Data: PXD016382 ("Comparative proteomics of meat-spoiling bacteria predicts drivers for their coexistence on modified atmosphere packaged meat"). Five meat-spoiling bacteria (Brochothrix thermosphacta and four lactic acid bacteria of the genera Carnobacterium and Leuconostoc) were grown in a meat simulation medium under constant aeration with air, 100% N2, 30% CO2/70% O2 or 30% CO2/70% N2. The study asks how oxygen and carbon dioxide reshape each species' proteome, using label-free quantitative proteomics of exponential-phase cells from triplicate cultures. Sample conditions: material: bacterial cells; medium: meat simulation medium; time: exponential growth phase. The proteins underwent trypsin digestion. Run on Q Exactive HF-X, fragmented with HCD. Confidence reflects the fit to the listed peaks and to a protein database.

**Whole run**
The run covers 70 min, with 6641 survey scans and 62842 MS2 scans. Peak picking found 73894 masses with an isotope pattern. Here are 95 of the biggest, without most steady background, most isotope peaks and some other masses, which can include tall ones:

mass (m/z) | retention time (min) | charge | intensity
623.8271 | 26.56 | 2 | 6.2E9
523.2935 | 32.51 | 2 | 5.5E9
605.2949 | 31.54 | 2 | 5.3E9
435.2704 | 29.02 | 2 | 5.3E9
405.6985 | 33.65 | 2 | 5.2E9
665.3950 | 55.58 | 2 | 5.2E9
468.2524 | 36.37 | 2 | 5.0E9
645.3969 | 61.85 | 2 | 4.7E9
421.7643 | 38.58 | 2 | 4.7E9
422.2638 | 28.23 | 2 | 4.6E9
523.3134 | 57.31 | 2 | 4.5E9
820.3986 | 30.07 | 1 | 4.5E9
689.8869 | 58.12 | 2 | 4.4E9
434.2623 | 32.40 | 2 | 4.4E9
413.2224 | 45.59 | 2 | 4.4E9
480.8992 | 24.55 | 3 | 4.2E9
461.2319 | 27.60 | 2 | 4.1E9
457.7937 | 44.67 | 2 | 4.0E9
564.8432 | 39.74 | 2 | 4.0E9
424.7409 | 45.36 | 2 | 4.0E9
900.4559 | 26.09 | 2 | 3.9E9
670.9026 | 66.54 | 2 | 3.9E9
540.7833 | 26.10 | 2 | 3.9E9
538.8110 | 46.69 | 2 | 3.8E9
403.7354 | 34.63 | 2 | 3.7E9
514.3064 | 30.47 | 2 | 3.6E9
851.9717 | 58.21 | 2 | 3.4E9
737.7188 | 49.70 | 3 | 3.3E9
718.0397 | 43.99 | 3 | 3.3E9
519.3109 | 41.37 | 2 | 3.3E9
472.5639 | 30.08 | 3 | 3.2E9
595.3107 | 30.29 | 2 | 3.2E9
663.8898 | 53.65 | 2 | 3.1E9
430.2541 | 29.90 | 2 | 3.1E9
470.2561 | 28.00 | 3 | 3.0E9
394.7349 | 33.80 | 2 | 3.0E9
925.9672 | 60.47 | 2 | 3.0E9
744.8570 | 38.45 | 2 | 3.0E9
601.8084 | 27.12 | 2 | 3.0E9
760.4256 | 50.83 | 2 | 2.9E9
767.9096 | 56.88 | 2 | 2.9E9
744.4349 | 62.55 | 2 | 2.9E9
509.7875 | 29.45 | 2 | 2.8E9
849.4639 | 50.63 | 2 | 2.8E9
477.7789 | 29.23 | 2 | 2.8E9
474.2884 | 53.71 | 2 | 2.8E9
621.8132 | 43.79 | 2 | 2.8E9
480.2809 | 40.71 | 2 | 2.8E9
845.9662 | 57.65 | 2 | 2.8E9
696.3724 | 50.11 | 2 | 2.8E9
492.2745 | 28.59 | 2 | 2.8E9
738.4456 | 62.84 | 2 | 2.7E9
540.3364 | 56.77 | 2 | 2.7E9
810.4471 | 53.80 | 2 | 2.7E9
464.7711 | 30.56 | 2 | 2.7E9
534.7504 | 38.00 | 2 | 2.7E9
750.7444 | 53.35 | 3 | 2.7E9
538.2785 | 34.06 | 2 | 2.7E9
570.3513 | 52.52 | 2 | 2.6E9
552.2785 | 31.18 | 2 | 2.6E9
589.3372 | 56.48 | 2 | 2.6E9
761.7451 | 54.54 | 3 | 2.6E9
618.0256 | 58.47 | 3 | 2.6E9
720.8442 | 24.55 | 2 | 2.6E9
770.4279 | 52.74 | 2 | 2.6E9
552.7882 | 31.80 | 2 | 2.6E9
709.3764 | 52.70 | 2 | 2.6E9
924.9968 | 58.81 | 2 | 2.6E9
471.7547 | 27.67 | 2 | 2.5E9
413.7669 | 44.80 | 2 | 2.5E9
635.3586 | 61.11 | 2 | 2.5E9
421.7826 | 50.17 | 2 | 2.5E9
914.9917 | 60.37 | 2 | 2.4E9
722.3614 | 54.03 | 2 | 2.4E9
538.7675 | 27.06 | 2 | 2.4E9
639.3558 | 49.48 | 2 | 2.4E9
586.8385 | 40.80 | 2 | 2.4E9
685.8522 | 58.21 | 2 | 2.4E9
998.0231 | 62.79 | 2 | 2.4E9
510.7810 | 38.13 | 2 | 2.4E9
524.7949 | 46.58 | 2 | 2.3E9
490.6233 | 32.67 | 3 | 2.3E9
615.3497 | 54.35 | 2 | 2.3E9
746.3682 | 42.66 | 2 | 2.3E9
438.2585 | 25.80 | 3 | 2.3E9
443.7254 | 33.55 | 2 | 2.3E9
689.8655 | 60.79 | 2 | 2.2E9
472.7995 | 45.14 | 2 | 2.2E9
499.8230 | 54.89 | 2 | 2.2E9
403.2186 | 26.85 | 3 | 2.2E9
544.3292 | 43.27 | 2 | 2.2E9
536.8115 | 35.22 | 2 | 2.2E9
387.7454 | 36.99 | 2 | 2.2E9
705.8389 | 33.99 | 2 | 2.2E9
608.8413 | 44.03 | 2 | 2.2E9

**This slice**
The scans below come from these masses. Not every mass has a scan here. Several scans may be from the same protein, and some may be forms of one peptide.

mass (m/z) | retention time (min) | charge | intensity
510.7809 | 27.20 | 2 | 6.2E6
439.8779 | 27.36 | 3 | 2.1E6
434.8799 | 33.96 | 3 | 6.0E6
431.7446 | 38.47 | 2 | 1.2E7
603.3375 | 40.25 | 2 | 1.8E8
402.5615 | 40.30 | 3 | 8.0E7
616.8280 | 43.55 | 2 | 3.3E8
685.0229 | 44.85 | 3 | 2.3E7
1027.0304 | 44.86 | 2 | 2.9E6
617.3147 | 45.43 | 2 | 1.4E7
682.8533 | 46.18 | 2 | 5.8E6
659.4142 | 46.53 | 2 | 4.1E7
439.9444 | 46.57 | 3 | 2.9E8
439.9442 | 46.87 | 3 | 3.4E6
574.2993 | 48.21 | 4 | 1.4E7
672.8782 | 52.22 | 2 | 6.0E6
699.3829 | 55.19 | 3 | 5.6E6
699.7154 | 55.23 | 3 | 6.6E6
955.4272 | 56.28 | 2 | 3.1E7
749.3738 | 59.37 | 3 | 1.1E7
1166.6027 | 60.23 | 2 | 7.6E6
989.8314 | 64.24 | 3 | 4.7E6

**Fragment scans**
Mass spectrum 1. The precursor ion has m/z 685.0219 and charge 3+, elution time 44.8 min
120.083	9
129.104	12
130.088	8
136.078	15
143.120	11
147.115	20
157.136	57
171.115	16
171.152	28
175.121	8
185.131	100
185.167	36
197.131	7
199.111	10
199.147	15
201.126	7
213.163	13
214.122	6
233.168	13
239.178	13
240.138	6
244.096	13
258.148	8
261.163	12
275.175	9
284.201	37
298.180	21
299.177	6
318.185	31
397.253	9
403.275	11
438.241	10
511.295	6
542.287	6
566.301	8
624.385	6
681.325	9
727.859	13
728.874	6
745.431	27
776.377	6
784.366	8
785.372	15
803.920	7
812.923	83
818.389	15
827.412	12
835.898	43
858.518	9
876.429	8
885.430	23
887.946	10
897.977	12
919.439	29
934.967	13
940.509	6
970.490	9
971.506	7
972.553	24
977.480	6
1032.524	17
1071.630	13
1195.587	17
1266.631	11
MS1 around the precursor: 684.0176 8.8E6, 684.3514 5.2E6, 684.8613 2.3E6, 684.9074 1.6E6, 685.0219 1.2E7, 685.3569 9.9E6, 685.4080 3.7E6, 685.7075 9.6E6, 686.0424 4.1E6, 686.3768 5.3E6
Top candidate: IAVVTDSTAYLTHDQYQK
Chance of being right: 99%
Fragment annotation: 129.104 -> y1-H2O, 130.088 -> y1-NH3, 136.078 -> Y immonium, 143.120 -> int. AV-CO, 147.115 -> y1, 157.136 -> a2, 171.115 -> int. AV, 171.152 -> int. VV-CO, 185.131 -> b2, 199.147 -> int. VV, 201.126 -> int. VT, 244.096 -> int. DQ, 258.148 -> y2-NH3, 275.175 -> y2, 284.201 -> b3, 438.241 -> y3, 566.301 -> y4, 681.325 -> y5, 727.859 -> y12++, 785.372 -> y13++, 818.389 -> y6, 835.898 -> y14++, 876.429 -> y15-H2O++, 885.430 -> y15++, 919.439 -> y7, 934.967 -> y16++, 970.490 -> y17++, 1032.524 -> y8, 1195.587 -> y9, 1266.631 -> y10
Likely co-fragmented peptide: TPVVNIGATGNVVK [z=2] - 199.111 -> b2, 298.180 -> b3, 397.253 -> b4, 511.295 -> b5, 745.431 -> y8, 858.518 -> y9, 972.553 -> y10, 1071.630 -> y11

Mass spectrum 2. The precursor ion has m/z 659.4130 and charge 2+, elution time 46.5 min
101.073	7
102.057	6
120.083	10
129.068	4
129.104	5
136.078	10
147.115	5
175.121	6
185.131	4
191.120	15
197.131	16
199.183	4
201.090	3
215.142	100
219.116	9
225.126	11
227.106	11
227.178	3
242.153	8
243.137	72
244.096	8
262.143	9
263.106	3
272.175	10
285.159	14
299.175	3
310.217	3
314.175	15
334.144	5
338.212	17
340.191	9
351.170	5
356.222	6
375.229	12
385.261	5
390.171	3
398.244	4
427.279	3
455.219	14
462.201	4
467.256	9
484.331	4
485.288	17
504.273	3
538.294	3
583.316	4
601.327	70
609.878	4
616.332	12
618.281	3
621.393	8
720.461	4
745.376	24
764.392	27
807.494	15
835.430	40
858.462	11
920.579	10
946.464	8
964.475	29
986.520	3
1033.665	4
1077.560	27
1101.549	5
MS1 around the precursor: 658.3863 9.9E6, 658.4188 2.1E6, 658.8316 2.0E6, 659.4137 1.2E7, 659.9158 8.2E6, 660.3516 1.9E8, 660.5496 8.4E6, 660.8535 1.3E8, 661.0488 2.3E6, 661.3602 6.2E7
Top candidate: VGQLLSVHVIPR
Chance of being right: 90%
Fragment annotation: 101.073 -> Q immonium, 129.104 -> a2, 175.121 -> y1, 272.175 -> y2, 285.159 -> b3, 385.261 -> y3, 398.244 -> b4, 484.331 -> y4, 609.878 -> y11++, 621.393 -> y5, 720.461 -> y6, 807.494 -> y7, 920.579 -> y8, 1033.665 -> y9

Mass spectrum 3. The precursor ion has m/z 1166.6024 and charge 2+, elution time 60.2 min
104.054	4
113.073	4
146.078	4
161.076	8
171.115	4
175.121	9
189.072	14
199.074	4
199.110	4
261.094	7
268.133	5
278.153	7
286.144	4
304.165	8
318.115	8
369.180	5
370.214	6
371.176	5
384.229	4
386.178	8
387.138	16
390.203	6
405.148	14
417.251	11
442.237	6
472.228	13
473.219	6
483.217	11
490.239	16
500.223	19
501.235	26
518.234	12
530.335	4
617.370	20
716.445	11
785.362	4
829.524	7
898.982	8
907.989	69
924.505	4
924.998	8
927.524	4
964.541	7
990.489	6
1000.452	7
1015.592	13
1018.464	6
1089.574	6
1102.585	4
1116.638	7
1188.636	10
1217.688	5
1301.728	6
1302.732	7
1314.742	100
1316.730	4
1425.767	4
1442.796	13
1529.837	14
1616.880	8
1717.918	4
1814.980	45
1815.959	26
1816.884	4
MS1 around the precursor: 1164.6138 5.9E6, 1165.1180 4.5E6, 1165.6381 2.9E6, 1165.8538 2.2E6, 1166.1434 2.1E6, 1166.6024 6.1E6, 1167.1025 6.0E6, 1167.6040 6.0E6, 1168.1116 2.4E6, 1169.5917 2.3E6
Top candidate: GMESLPTSSQPTTGEIVSLLER
Chance of being right: 99%
Fragment annotation: 104.054 -> M immonium, 161.076 -> a2, 171.115 -> int. PT-CO, 175.121 -> y1, 189.072 -> b2, 199.110 -> int. PT, 261.094 -> int. ME, 268.133 -> int. PTS-H2O, 286.144 -> int. PTS, 304.165 -> y2, 318.115 -> b3, 387.138 -> b4-H2O, 405.148 -> b4, 417.251 -> y3, 490.239 -> a5, 500.223 -> b5-H2O, 501.235 -> int. PTSSQ, 518.234 -> b5, 530.335 -> y4, 617.370 -> y5, 716.445 -> y6, 785.362 -> b8-H2O, 829.524 -> y7, 898.982 -> y17-H2O++, 907.989 -> y17++, 964.541 -> y18++, 1000.452 -> b10-H2O, 1015.592 -> y9, 1018.464 -> b10, 1116.638 -> y10, 1217.688 -> y11, 1314.742 -> y12, 1425.767 -> y13-NH3, 1442.796 -> y13, 1529.837 -> y14, 1616.880 -> y15, 1717.918 -> y16, 1814.980 -> y17

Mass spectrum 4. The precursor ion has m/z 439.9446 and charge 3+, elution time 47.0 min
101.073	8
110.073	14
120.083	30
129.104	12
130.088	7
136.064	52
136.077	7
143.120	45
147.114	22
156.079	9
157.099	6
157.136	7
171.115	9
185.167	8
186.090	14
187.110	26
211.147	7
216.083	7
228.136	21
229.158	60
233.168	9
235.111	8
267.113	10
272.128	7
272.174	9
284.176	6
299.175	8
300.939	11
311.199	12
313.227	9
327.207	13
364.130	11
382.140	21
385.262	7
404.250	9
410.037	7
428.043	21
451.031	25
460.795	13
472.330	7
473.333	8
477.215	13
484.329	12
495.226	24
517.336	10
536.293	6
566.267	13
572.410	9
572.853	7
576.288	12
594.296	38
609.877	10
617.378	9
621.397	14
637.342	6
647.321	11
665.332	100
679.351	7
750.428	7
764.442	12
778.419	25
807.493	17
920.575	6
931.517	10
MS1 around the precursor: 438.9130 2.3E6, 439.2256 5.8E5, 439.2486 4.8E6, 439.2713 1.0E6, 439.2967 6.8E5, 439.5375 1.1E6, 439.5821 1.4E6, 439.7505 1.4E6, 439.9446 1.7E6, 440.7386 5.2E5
Same neutral mass as scan 2, at another charge. Shared peaks include scan 2's y2, y3, y4, y5, y7, y8 and y11++.
Top candidate: VGQLLSVHVIPR
Chance of being right: 90%
Fragment annotation: 101.073 -> Q immonium, 110.073 -> H immonium, 129.104 -> a2, 157.099 -> b2, 272.174 -> y2, 311.199 -> y5++, 385.262 -> y3, 404.250 -> y7++, 460.795 -> y8++, 484.329 -> y4, 517.336 -> y9++, 572.853 -> y10-NH3++, 609.877 -> y11++, 621.397 -> y5, 807.493 -> y7, 920.575 -> y8

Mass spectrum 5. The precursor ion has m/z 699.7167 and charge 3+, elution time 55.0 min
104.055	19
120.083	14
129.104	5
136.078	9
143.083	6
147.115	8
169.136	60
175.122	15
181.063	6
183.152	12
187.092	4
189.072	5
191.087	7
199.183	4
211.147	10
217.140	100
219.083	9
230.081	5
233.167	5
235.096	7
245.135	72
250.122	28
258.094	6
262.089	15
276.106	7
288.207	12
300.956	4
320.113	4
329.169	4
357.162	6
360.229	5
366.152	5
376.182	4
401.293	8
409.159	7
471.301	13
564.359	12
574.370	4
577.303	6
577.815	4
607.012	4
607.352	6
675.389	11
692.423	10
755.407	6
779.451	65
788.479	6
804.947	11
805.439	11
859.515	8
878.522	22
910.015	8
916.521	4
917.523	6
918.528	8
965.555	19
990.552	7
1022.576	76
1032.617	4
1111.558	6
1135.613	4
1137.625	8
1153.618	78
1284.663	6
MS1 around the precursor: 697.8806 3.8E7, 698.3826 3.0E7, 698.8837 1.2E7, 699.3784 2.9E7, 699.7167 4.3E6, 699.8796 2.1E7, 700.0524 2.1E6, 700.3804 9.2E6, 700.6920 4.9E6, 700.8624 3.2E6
Top candidate: NYPIVATIIHANAEEEALK isolated at M+1
Chance of being right: 60%
Fragment annotation: 129.104 -> y1-H2O, 136.078 -> Y immonium, 147.115 -> y1, 250.122 -> a2, 357.162 -> b3-H2O, 607.012 -> y17+++, 607.352 -> y17+++ isotope, 755.407 -> y14++, 804.947 -> y15++, 910.015 -> y17++, 1111.558 -> y10

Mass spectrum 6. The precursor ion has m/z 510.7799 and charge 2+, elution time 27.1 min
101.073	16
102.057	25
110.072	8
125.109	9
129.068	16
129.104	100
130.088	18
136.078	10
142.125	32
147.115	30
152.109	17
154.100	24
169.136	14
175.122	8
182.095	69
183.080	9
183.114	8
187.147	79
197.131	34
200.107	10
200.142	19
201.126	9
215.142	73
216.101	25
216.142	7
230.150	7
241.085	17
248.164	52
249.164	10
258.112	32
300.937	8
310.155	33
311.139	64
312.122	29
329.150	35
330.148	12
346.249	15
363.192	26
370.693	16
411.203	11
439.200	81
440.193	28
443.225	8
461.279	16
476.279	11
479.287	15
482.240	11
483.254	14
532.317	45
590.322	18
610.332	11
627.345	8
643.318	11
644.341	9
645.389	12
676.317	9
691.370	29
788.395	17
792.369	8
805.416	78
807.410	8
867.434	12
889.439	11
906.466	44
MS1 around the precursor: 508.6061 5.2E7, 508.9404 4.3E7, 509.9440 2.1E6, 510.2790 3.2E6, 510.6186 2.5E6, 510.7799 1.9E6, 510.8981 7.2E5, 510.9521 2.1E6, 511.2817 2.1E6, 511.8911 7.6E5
Top candidate: unidentified

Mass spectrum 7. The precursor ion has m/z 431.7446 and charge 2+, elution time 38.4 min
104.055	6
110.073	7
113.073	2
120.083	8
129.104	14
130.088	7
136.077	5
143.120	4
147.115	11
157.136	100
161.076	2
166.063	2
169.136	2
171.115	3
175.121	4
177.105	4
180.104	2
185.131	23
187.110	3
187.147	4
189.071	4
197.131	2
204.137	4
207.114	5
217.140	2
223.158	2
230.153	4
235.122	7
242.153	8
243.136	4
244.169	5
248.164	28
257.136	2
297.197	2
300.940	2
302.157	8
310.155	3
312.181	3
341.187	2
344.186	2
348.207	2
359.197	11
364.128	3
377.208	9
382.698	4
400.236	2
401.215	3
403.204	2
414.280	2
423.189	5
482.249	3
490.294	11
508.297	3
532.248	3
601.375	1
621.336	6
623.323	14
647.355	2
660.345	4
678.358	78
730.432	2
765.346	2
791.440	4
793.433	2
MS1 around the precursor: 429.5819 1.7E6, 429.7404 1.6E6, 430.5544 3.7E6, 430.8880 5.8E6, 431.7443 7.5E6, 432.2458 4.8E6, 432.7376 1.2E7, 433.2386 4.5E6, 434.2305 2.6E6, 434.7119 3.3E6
Top candidate: ALGMIETK
Chance of being right: 99%
Fragment annotation: 104.055 -> M immonium, 129.104 -> y1-H2O, 130.088 -> y1-NH3, 143.120 -> int. LG-CO, 147.115 -> y1, 157.136 -> a2, 161.076 -> int. GM-CO, 171.115 -> int. LG, 185.131 -> b2, 189.071 -> int. GM, 230.153 -> y2-H2O, 242.153 -> b3, 243.136 -> int. IE, 248.164 -> y2, 302.157 -> int. LGM, 344.186 -> int. IET, 359.197 -> y3-H2O, 377.208 -> y3, 490.294 -> y4, 621.336 -> y5, 660.345 -> y6-H2O, 678.358 -> y6, 791.440 -> y7

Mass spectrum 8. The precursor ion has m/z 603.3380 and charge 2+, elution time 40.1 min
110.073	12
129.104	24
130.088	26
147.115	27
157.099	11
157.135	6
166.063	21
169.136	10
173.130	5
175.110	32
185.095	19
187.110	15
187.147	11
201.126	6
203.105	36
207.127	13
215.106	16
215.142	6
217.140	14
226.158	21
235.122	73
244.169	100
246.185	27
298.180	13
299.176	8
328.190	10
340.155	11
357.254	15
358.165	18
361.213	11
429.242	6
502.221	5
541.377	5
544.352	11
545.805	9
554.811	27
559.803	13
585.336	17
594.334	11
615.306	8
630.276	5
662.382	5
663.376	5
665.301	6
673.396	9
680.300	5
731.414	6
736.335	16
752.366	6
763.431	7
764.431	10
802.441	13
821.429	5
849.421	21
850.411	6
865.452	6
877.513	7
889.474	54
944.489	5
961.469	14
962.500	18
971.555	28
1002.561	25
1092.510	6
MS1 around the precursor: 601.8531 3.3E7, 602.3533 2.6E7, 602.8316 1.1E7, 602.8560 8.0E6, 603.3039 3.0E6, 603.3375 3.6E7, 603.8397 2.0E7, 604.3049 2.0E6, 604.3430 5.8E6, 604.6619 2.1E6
Top candidate: PHSEVDAILPK
Chance of being right: 75%
Runners-up: PHTDVDAILPK (20%)
Fragment annotation (top candidate): 110.073 -> H immonium, 129.104 -> y1-H2O, 130.088 -> y1-NH3, 147.115 -> y1, 187.110 -> int. VD-CO, 207.127 -> a2, 215.106 -> int. VD, 226.158 -> y2-H2O, 235.122 -> b2, 244.169 -> y2, 357.254 -> y3, 541.377 -> y5, 545.805 -> y10-H2O++, 554.811 -> y10++, 594.334 -> p-H2O++, 665.301 -> b6, 736.335 -> b7, 821.429 -> a8, 849.421 -> b8, 944.489 -> b9-H2O, 962.500 -> b9, 971.555 -> y9

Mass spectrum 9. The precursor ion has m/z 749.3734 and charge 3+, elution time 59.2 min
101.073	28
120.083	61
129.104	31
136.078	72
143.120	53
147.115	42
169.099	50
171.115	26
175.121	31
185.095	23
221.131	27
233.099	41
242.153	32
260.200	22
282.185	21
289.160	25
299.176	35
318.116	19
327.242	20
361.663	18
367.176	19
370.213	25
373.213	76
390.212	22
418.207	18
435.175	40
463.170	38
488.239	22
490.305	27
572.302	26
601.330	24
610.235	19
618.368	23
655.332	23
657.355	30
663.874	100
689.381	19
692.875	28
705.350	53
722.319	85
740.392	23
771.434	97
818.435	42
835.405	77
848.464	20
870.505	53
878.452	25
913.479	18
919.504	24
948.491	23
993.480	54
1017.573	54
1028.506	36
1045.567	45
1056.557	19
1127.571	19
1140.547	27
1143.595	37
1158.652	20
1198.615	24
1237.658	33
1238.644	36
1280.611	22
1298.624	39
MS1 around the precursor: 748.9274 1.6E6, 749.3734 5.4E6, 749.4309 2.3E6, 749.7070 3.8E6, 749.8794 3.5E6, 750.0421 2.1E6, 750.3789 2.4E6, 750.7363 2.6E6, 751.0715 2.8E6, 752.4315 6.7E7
Top candidate: HGATPEEILGTFDEMQTTLR
Chance of being right: 99%
Fragment annotation: 101.073 -> Q immonium, 120.083 -> F immonium, 175.121 -> y1, 361.663 -> b7++, 367.176 -> b4, 418.207 -> b8++, 488.239 -> y8-H2O++, 490.305 -> y4, 618.368 -> y5, 722.319 -> b7, 835.405 -> b8, 878.452 -> y7, 948.491 -> b9, 993.480 -> y8, 1140.547 -> y9, 1280.611 -> y11-H2O, 1298.624 -> y11
Likely co-fragmented peptide: EMGYFVGILDPEK [z=2] - 147.115 -> y1, 318.116 -> b3, 373.213 -> y3, 601.330 -> y5, 771.434 -> y7, 870.505 -> y8, 1017.573 -> y9, 1237.658 -> y11

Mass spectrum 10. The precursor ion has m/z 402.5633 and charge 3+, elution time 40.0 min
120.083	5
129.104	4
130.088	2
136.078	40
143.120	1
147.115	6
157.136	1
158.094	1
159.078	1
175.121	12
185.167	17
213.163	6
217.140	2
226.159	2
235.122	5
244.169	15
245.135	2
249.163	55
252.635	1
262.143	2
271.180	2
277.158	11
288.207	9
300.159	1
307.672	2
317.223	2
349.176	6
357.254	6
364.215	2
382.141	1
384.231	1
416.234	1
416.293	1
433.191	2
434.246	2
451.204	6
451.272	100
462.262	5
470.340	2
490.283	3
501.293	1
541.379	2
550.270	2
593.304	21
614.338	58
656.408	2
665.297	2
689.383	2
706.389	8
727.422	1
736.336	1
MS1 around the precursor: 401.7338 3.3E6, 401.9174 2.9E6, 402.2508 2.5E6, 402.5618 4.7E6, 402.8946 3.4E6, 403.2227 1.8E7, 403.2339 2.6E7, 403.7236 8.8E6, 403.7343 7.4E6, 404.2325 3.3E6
Top candidate: PHSEVDAILPK
Chance of being right: 60%
Runners-up: PHTDVDAILPK (30%)
Fragment annotation (top candidate): 129.104 -> y1-H2O, 130.088 -> y1-NH3, 147.115 -> y1, 226.159 -> y2-H2O, 235.122 -> b2, 244.169 -> y2, 357.254 -> y3, 433.191 -> b4-H2O, 434.246 -> y8-NH3++, 451.204 -> b4, 470.340 -> y4, 541.379 -> y5, 550.270 -> b5, 656.408 -> y6, 665.297 -> b6, 736.336 -> b7

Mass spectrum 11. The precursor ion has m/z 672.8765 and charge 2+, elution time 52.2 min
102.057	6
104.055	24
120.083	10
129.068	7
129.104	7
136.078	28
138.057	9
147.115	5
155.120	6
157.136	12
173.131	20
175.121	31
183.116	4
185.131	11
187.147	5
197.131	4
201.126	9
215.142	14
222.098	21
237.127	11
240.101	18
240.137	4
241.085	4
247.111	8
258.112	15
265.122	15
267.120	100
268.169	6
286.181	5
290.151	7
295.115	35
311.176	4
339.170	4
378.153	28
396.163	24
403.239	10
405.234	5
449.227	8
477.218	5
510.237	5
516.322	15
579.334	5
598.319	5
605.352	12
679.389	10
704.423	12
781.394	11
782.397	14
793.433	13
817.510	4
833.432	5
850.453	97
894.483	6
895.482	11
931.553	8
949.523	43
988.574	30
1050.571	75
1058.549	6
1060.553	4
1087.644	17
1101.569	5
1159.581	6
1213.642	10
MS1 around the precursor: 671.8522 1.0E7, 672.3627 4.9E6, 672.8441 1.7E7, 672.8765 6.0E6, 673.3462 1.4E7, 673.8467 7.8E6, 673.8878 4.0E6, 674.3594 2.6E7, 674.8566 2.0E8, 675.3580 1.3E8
Top candidate: EQVGGGLVTVMVR
Chance of being right: 99%
Fragment annotation: 102.057 -> a1, 104.055 -> M immonium, 175.121 -> y1, 240.101 -> b2-H2O, 241.085 -> b2-NH3, 258.112 -> b2, 339.170 -> b3-H2O, 405.234 -> y3, 510.237 -> b6-H2O, 605.352 -> y5, 704.423 -> y6, 817.510 -> y7, 931.553 -> y9, 988.574 -> y10, 1087.644 -> y11
Likely co-fragmented peptide: MYTVGNYLLDR [z=2] - 290.151 -> y2, 295.115 -> b2, 396.163 -> b3, 516.322 -> y4, 679.389 -> y5, 793.433 -> y6, 850.453 -> y7, 949.523 -> y8, 1050.571 -> y9, 1213.642 -> y10

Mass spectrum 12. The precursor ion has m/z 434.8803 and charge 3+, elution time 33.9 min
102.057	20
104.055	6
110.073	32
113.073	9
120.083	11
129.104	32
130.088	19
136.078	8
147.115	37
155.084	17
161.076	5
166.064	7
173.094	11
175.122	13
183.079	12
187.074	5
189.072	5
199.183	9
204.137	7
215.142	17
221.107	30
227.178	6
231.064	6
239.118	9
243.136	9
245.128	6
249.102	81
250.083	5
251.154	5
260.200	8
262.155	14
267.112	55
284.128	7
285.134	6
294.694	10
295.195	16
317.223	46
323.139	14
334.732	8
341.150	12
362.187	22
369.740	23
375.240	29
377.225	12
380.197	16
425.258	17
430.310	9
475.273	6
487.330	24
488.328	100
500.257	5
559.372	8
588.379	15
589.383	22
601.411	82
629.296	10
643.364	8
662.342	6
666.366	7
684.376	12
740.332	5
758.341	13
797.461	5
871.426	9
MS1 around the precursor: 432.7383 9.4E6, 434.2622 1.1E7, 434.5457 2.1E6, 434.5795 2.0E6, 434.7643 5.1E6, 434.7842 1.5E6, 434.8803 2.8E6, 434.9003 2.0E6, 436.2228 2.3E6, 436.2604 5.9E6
Top candidate: IEGMLEEDTHK isolated at M+1
Chance of being right: 90%
Fragment annotation: 102.057 -> E immonium, 104.055 -> M immonium, 110.073 -> H immonium, 129.104 -> y1-H2O, 130.088 -> y1-NH3, 147.115 -> y1, 215.142 -> a2, 243.136 -> b2, 500.257 -> y4, 629.296 -> y5, 740.332 -> y6-H2O, 758.341 -> y6, 871.426 -> y7

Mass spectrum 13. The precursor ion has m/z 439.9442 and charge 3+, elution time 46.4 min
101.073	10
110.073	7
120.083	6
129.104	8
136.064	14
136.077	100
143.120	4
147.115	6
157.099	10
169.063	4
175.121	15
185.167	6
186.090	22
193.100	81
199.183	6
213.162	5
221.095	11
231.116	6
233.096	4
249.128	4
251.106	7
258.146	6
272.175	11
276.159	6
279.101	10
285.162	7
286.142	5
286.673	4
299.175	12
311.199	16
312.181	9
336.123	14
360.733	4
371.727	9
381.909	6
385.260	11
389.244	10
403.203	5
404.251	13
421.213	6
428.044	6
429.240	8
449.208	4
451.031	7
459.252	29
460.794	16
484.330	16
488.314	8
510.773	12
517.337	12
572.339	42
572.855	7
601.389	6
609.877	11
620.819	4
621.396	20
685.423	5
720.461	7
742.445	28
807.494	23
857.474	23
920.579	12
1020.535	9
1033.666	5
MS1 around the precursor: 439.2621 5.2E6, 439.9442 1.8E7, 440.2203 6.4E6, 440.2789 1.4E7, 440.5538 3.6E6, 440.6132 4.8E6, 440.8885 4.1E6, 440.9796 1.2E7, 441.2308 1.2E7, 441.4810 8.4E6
The same neutral mass as scan 2, in a different charge state and at about the same time. Recurring here: that scan's y3, y4, y5, y6, y7, y8, y9 and y11++.
Top candidate: VGQLLSVHVIPR
Chance of being right: 99%
Fragment annotation: 101.073 -> Q immonium, 110.073 -> H immonium, 129.104 -> a2, 157.099 -> b2, 175.121 -> y1, 272.175 -> y2, 285.162 -> b3, 299.175 -> int. GQL, 311.199 -> y5++, 360.733 -> y6++, 385.260 -> y3, 404.251 -> y7++, 460.794 -> y8++, 484.330 -> y4, 517.337 -> y9++, 572.855 -> y10-NH3++, 609.877 -> y11++, 621.396 -> y5, 720.461 -> y6, 807.494 -> y7, 920.579 -> y8, 1033.666 -> y9

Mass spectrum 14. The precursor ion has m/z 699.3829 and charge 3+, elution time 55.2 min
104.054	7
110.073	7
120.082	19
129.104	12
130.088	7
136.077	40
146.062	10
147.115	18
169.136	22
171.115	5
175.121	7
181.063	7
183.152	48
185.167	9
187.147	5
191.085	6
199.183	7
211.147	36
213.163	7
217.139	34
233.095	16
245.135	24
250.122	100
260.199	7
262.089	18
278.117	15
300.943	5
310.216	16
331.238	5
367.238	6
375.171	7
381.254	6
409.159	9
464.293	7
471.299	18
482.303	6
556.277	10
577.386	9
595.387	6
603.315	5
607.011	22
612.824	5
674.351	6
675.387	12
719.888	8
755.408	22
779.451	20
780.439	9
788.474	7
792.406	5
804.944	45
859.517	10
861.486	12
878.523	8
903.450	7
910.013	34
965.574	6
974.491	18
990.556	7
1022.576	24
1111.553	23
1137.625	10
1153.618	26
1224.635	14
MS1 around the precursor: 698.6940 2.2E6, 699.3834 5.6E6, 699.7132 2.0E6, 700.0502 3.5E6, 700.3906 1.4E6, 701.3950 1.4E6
Top candidate: NYPIVATIIHANAEEEALK
Chance of being right: 99%
Fragment annotation: 110.073 -> H immonium, 129.104 -> y1-H2O, 130.088 -> y1-NH3, 136.077 -> Y immonium, 147.115 -> y1, 171.115 -> int. VA, 183.152 -> int. PI-CO, 185.167 -> int. IV-CO, 211.147 -> int. PI, 213.163 -> int. IV, 250.122 -> a2, 260.199 -> y2, 278.117 -> b2, 310.216 -> int. PIV, 331.238 -> y3, 375.171 -> b3, 381.254 -> int. PIVA, 482.303 -> int. PIVAT, 556.277 -> y10++, 595.387 -> int. PIVATI, 607.011 -> y17+++, 612.824 -> y11++, 719.888 -> y13++, 755.408 -> y14++, 804.944 -> y15++, 861.486 -> y16++, 903.450 -> y8, 910.013 -> y17++, 974.491 -> y9, 1111.553 -> y10, 1224.635 -> y11
Likely co-fragmented peptide: NM[Oxidation]FMALGFPVQK [z=2] - 262.089 -> b2, 409.159 -> b3, 471.299 -> y4, 675.387 -> y6, 788.474 -> y7, 859.517 -> y8, 990.556 -> y9, 1137.625 -> y10

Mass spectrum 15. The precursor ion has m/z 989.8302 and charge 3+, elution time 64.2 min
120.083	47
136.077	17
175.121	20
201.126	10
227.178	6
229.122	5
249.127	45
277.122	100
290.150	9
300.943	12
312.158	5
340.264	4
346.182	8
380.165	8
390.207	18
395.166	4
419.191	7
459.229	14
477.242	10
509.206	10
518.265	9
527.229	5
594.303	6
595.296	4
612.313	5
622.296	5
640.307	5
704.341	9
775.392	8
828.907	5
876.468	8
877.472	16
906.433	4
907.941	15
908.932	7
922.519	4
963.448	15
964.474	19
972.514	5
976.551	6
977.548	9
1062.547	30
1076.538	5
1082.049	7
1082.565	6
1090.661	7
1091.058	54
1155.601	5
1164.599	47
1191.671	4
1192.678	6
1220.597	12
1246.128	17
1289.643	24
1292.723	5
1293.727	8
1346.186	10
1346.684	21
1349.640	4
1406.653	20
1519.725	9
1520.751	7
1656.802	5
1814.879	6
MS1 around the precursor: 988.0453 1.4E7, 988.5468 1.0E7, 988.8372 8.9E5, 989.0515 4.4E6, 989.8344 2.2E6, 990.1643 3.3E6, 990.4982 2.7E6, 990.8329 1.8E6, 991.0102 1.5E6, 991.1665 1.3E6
Top candidate: FELSYFGPVIGTHLGEGSLGMAWVEDR
Chance of being right: 99%
Fragment annotation: 120.083 -> F immonium, 136.077 -> Y immonium, 175.121 -> y1, 201.126 -> int. LS, 229.122 -> int. VE, 249.127 -> a2, 277.122 -> b2, 290.150 -> y2, 390.207 -> b3, 419.191 -> y3, 459.229 -> b4-H2O, 477.242 -> b4, 518.265 -> y4, 612.313 -> a5, 622.296 -> b5-H2O, 640.307 -> b5, 704.341 -> y5, 775.392 -> y6, 828.907 -> y15++, 906.433 -> y7, 907.941 -> y17++, 963.448 -> y8, 964.474 -> y18++, 1062.547 -> y20++, 1076.538 -> y9, 1082.049 -> y21-H2O++, 1091.058 -> y21++, 1164.599 -> y22++, 1220.597 -> y11, 1246.128 -> y23++, 1289.643 -> y24++, 1346.186 -> y25++, 1346.684 -> y25++ isotope, 1349.640 -> y12, 1406.653 -> y13, 1656.802 -> y15, 1814.879 -> y17

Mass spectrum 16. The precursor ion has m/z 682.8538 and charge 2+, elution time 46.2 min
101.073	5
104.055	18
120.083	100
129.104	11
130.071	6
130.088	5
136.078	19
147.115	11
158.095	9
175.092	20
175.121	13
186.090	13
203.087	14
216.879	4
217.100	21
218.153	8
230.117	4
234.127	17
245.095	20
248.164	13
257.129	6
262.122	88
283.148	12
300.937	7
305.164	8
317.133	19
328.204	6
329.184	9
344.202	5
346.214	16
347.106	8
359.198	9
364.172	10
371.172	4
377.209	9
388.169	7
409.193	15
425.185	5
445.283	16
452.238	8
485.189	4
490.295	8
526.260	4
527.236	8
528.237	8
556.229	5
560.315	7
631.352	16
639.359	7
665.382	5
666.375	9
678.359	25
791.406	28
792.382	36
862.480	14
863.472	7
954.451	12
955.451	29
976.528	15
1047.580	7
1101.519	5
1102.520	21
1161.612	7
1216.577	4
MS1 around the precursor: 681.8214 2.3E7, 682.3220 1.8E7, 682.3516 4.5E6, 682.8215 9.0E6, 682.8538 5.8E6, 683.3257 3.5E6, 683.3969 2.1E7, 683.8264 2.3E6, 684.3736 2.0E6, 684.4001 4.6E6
Top candidate: MANANALGMIETK isolated at M+1
Chance of being right: 99%
Fragment annotation: 104.055 -> M immonium, 129.104 -> y1-H2O, 130.088 -> y1-NH3, 147.115 -> y1, 175.092 -> a2, 203.087 -> b2, 248.164 -> y2, 257.129 -> int. ANA, 317.133 -> b3, 359.198 -> y3-H2O, 371.172 -> int. ANAN, 377.209 -> y3, 388.169 -> b4, 485.189 -> b5-NH3, 490.295 -> y4, 556.229 -> b6-NH3, 678.359 -> y6, 862.480 -> y8, 976.528 -> y9, 1161.612 -> y11

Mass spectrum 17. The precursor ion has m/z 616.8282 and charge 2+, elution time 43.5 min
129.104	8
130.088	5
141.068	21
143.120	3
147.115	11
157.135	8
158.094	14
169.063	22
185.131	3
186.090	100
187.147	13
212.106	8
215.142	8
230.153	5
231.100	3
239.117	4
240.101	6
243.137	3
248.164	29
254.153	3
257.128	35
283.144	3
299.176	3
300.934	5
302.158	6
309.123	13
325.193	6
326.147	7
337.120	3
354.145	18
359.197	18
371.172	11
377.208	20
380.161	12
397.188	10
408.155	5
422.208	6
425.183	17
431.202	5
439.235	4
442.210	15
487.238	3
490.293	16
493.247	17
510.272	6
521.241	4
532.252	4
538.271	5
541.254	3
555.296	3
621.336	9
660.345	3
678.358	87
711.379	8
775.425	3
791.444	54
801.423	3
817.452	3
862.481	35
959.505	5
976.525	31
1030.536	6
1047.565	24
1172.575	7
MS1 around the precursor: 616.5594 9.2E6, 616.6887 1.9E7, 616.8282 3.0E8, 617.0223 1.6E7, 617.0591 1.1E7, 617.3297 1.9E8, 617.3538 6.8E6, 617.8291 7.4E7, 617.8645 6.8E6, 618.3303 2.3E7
Relative to scan 7, the neutral mass is about 370.17 Da heavier. Shared peaks include that scan's y1, y2, y3, y4, y5, y6 and y7. Moved by the same mass: that scan's b2 to 555.296 (b6 here).
Top candidate: ANANALGMIETK
Chance of being right: 99%
Fragment annotation: 129.104 -> y1-H2O, 130.088 -> y1-NH3, 147.115 -> y1, 157.135 -> int. AL-CO, 158.094 -> a2, 169.063 -> b2-NH3, 185.131 -> int. AL, 186.090 -> b2, 215.142 -> int. IE-CO, 230.153 -> y2-H2O, 231.100 -> int. ET, 239.117 -> b3-H2O, 240.101 -> b3-NH3, 243.137 -> int. IE, 248.164 -> y2, 257.128 -> b3, 299.176 -> int. NAL, 302.158 -> int. LGM, 354.145 -> b4-NH3, 359.197 -> y3-H2O, 371.172 -> b4, 377.208 -> y3, 425.183 -> b5-NH3, 431.202 -> int. GMIE, 442.210 -> b5, 490.293 -> y4, 538.271 -> b6-NH3, 555.296 -> b6, 621.336 -> y5, 660.345 -> y6-H2O, 678.358 -> y6, 791.444 -> y7, 862.481 -> y8, 959.505 -> y9-NH3, 976.525 -> y9, 1030.536 -> y10-NH3, 1047.565 -> y10

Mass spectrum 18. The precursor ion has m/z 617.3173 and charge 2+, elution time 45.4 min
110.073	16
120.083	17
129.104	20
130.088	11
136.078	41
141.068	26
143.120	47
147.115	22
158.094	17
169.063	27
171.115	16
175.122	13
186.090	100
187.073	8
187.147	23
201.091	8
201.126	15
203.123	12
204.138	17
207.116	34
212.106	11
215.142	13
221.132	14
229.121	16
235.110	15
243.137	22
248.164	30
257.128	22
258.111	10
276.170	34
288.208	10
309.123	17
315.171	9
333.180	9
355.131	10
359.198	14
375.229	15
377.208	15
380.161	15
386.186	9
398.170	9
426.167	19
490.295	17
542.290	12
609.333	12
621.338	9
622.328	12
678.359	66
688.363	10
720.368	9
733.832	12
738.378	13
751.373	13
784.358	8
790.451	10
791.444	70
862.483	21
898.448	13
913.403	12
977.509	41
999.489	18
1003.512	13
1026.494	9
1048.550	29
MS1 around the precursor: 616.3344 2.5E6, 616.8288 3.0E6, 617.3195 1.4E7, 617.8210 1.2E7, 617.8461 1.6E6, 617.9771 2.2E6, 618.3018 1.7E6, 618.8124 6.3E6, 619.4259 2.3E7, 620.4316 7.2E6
Relative to scan 17, the neutral mass is about 0.98 Da heavier. Shared peaks include that scan's y1, y2, y3, y4, y5, y6, y7 and y8. Moved by the same mass: that scan's y9 to 977.509, y10 to 1048.550.
Top candidate: ANAN[Deamidated]ALGMIETK
Chance of being right: 99%
Fragment annotation: 129.104 -> y1-H2O, 130.088 -> y1-NH3, 143.120 -> int. LG-CO, 147.115 -> y1, 158.094 -> a2, 169.063 -> b2-NH3, 171.115 -> int. LG, 186.090 -> b2, 187.073 -> int. AN[Deamidated], 215.142 -> int. IE-CO, 243.137 -> int. IE, 248.164 -> y2, 257.128 -> b3, 258.111 -> int. AN[Deamidated]A, 355.131 -> b4-NH3, 359.198 -> y3-H2O, 377.208 -> y3, 426.167 -> b5-NH3, 490.295 -> y4, 621.338 -> y5, 678.359 -> y6, 791.444 -> y7, 862.483 -> y8, 977.509 -> y9, 1048.550 -> y10

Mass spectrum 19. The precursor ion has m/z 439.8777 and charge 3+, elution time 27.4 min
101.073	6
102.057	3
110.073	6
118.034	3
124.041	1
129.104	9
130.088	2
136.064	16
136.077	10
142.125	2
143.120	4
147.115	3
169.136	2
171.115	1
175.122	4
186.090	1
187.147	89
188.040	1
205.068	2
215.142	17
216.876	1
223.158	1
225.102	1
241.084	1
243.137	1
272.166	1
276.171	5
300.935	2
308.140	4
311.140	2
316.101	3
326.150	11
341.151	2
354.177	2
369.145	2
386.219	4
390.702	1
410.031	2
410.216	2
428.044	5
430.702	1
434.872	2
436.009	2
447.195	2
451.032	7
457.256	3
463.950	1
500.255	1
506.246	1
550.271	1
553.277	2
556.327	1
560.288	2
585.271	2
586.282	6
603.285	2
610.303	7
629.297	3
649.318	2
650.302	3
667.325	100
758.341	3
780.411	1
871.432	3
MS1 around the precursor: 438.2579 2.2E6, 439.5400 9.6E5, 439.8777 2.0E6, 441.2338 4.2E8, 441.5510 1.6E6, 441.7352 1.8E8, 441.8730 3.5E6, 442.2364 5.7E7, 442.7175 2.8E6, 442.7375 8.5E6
Top candidate: IEGM[Oxidation]LEEDTHK
Chance of being right: 90%
Fragment annotation: 102.057 -> E immonium, 110.073 -> H immonium, 129.104 -> y1-H2O, 130.088 -> y1-NH3, 147.115 -> y1, 215.142 -> a2, 243.137 -> b2, 272.166 -> a3, 447.195 -> b4, 500.255 -> y4, 560.288 -> b5, 629.297 -> y5, 758.341 -> y6, 871.432 -> y7

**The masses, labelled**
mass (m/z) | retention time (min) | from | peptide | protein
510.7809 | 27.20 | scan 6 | unknown | -
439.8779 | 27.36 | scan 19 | IEGM[Oxidation]LEEDTHK | DegV family protein (A0AAW9JYS1)
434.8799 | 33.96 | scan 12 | IEGMLEEDTHK isolated at M+1 | DegV family protein (A0AAW9JYS1)
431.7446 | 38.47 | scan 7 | ALGMIETK | BMC domain-containing protein (A0AAW9K0D6)
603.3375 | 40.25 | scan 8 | PHSEVDAILPK (uncertain) | BMC domain-containing protein (A0AAW9K0D6), if the peptide is right
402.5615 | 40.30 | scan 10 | PHSEVDAILPK (uncertain) | BMC domain-containing protein (A0AAW9K0D6), if the peptide is right
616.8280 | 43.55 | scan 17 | ANANALGMIETK | BMC domain-containing protein (A0AAW9K0D6)
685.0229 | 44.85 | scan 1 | IAVVTDSTAYLTHDQYQK | DegV family protein (A0AAW9JYS1)
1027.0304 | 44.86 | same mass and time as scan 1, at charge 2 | IAVVTDSTAYLTHDQYQK | DegV family protein (A0AAW9JYS1)
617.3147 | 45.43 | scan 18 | ANAN[Deamidated]ALGMIETK | BMC domain-containing protein (A0AAW9K0D6)
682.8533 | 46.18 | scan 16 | MANANALGMIETK isolated at M+1 | BMC domain-containing protein (A0AAW9K0D6)
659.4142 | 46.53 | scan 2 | VGQLLSVHVIPR | BMC domain-containing protein (A0AAW9K0D6)
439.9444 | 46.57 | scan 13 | VGQLLSVHVIPR | BMC domain-containing protein (A0AAW9K0D6)
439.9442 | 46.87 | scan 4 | VGQLLSVHVIPR | BMC domain-containing protein (A0AAW9K0D6)
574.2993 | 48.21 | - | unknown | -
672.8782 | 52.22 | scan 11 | EQVGGGLVTVMVR | BMC domain-containing protein (A0AAW9K0D6)
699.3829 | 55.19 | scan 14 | NYPIVATIIHANAEEEALK | DegV family protein (A0AAW9JYS1)
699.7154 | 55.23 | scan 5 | NYPIVATIIHANAEEEALK isolated at M+1 (uncertain) | DegV family protein (A0AAW9JYS1), if the peptide is right
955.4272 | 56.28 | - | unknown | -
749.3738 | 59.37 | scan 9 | HGATPEEILGTFDEMQTTLR | DegV family protein (A0AAW9JYS1)
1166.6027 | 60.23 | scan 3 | GMESLPTSSQPTTGEIVSLLER | DegV family protein (A0AAW9JYS1)
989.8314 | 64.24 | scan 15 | FELSYFGPVIGTHLGEGSLGMAWVEDR | DegV family protein (A0AAW9JYS1)

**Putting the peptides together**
- Scans 1, 3, 9, 12, 14, 15 and 19: 6 peptides of DegV family protein (RAK27_08935, A0AAW9JYS1). These scans cover residues 3-20, 54-75, 136-155, 212-241 and 255-281 of its 288 residues. Scan 5 may belong here too.
- Scans 2, 4, 7, 11, 13, 16, 17 and 18: 5 peptides of BMC domain-containing protein (RAK27_04080, A0AAW9K0D6). These scans cover residues 1-13, 37-49 and 69-80 of its 94 residues. Scans 8 and 10 may belong here too.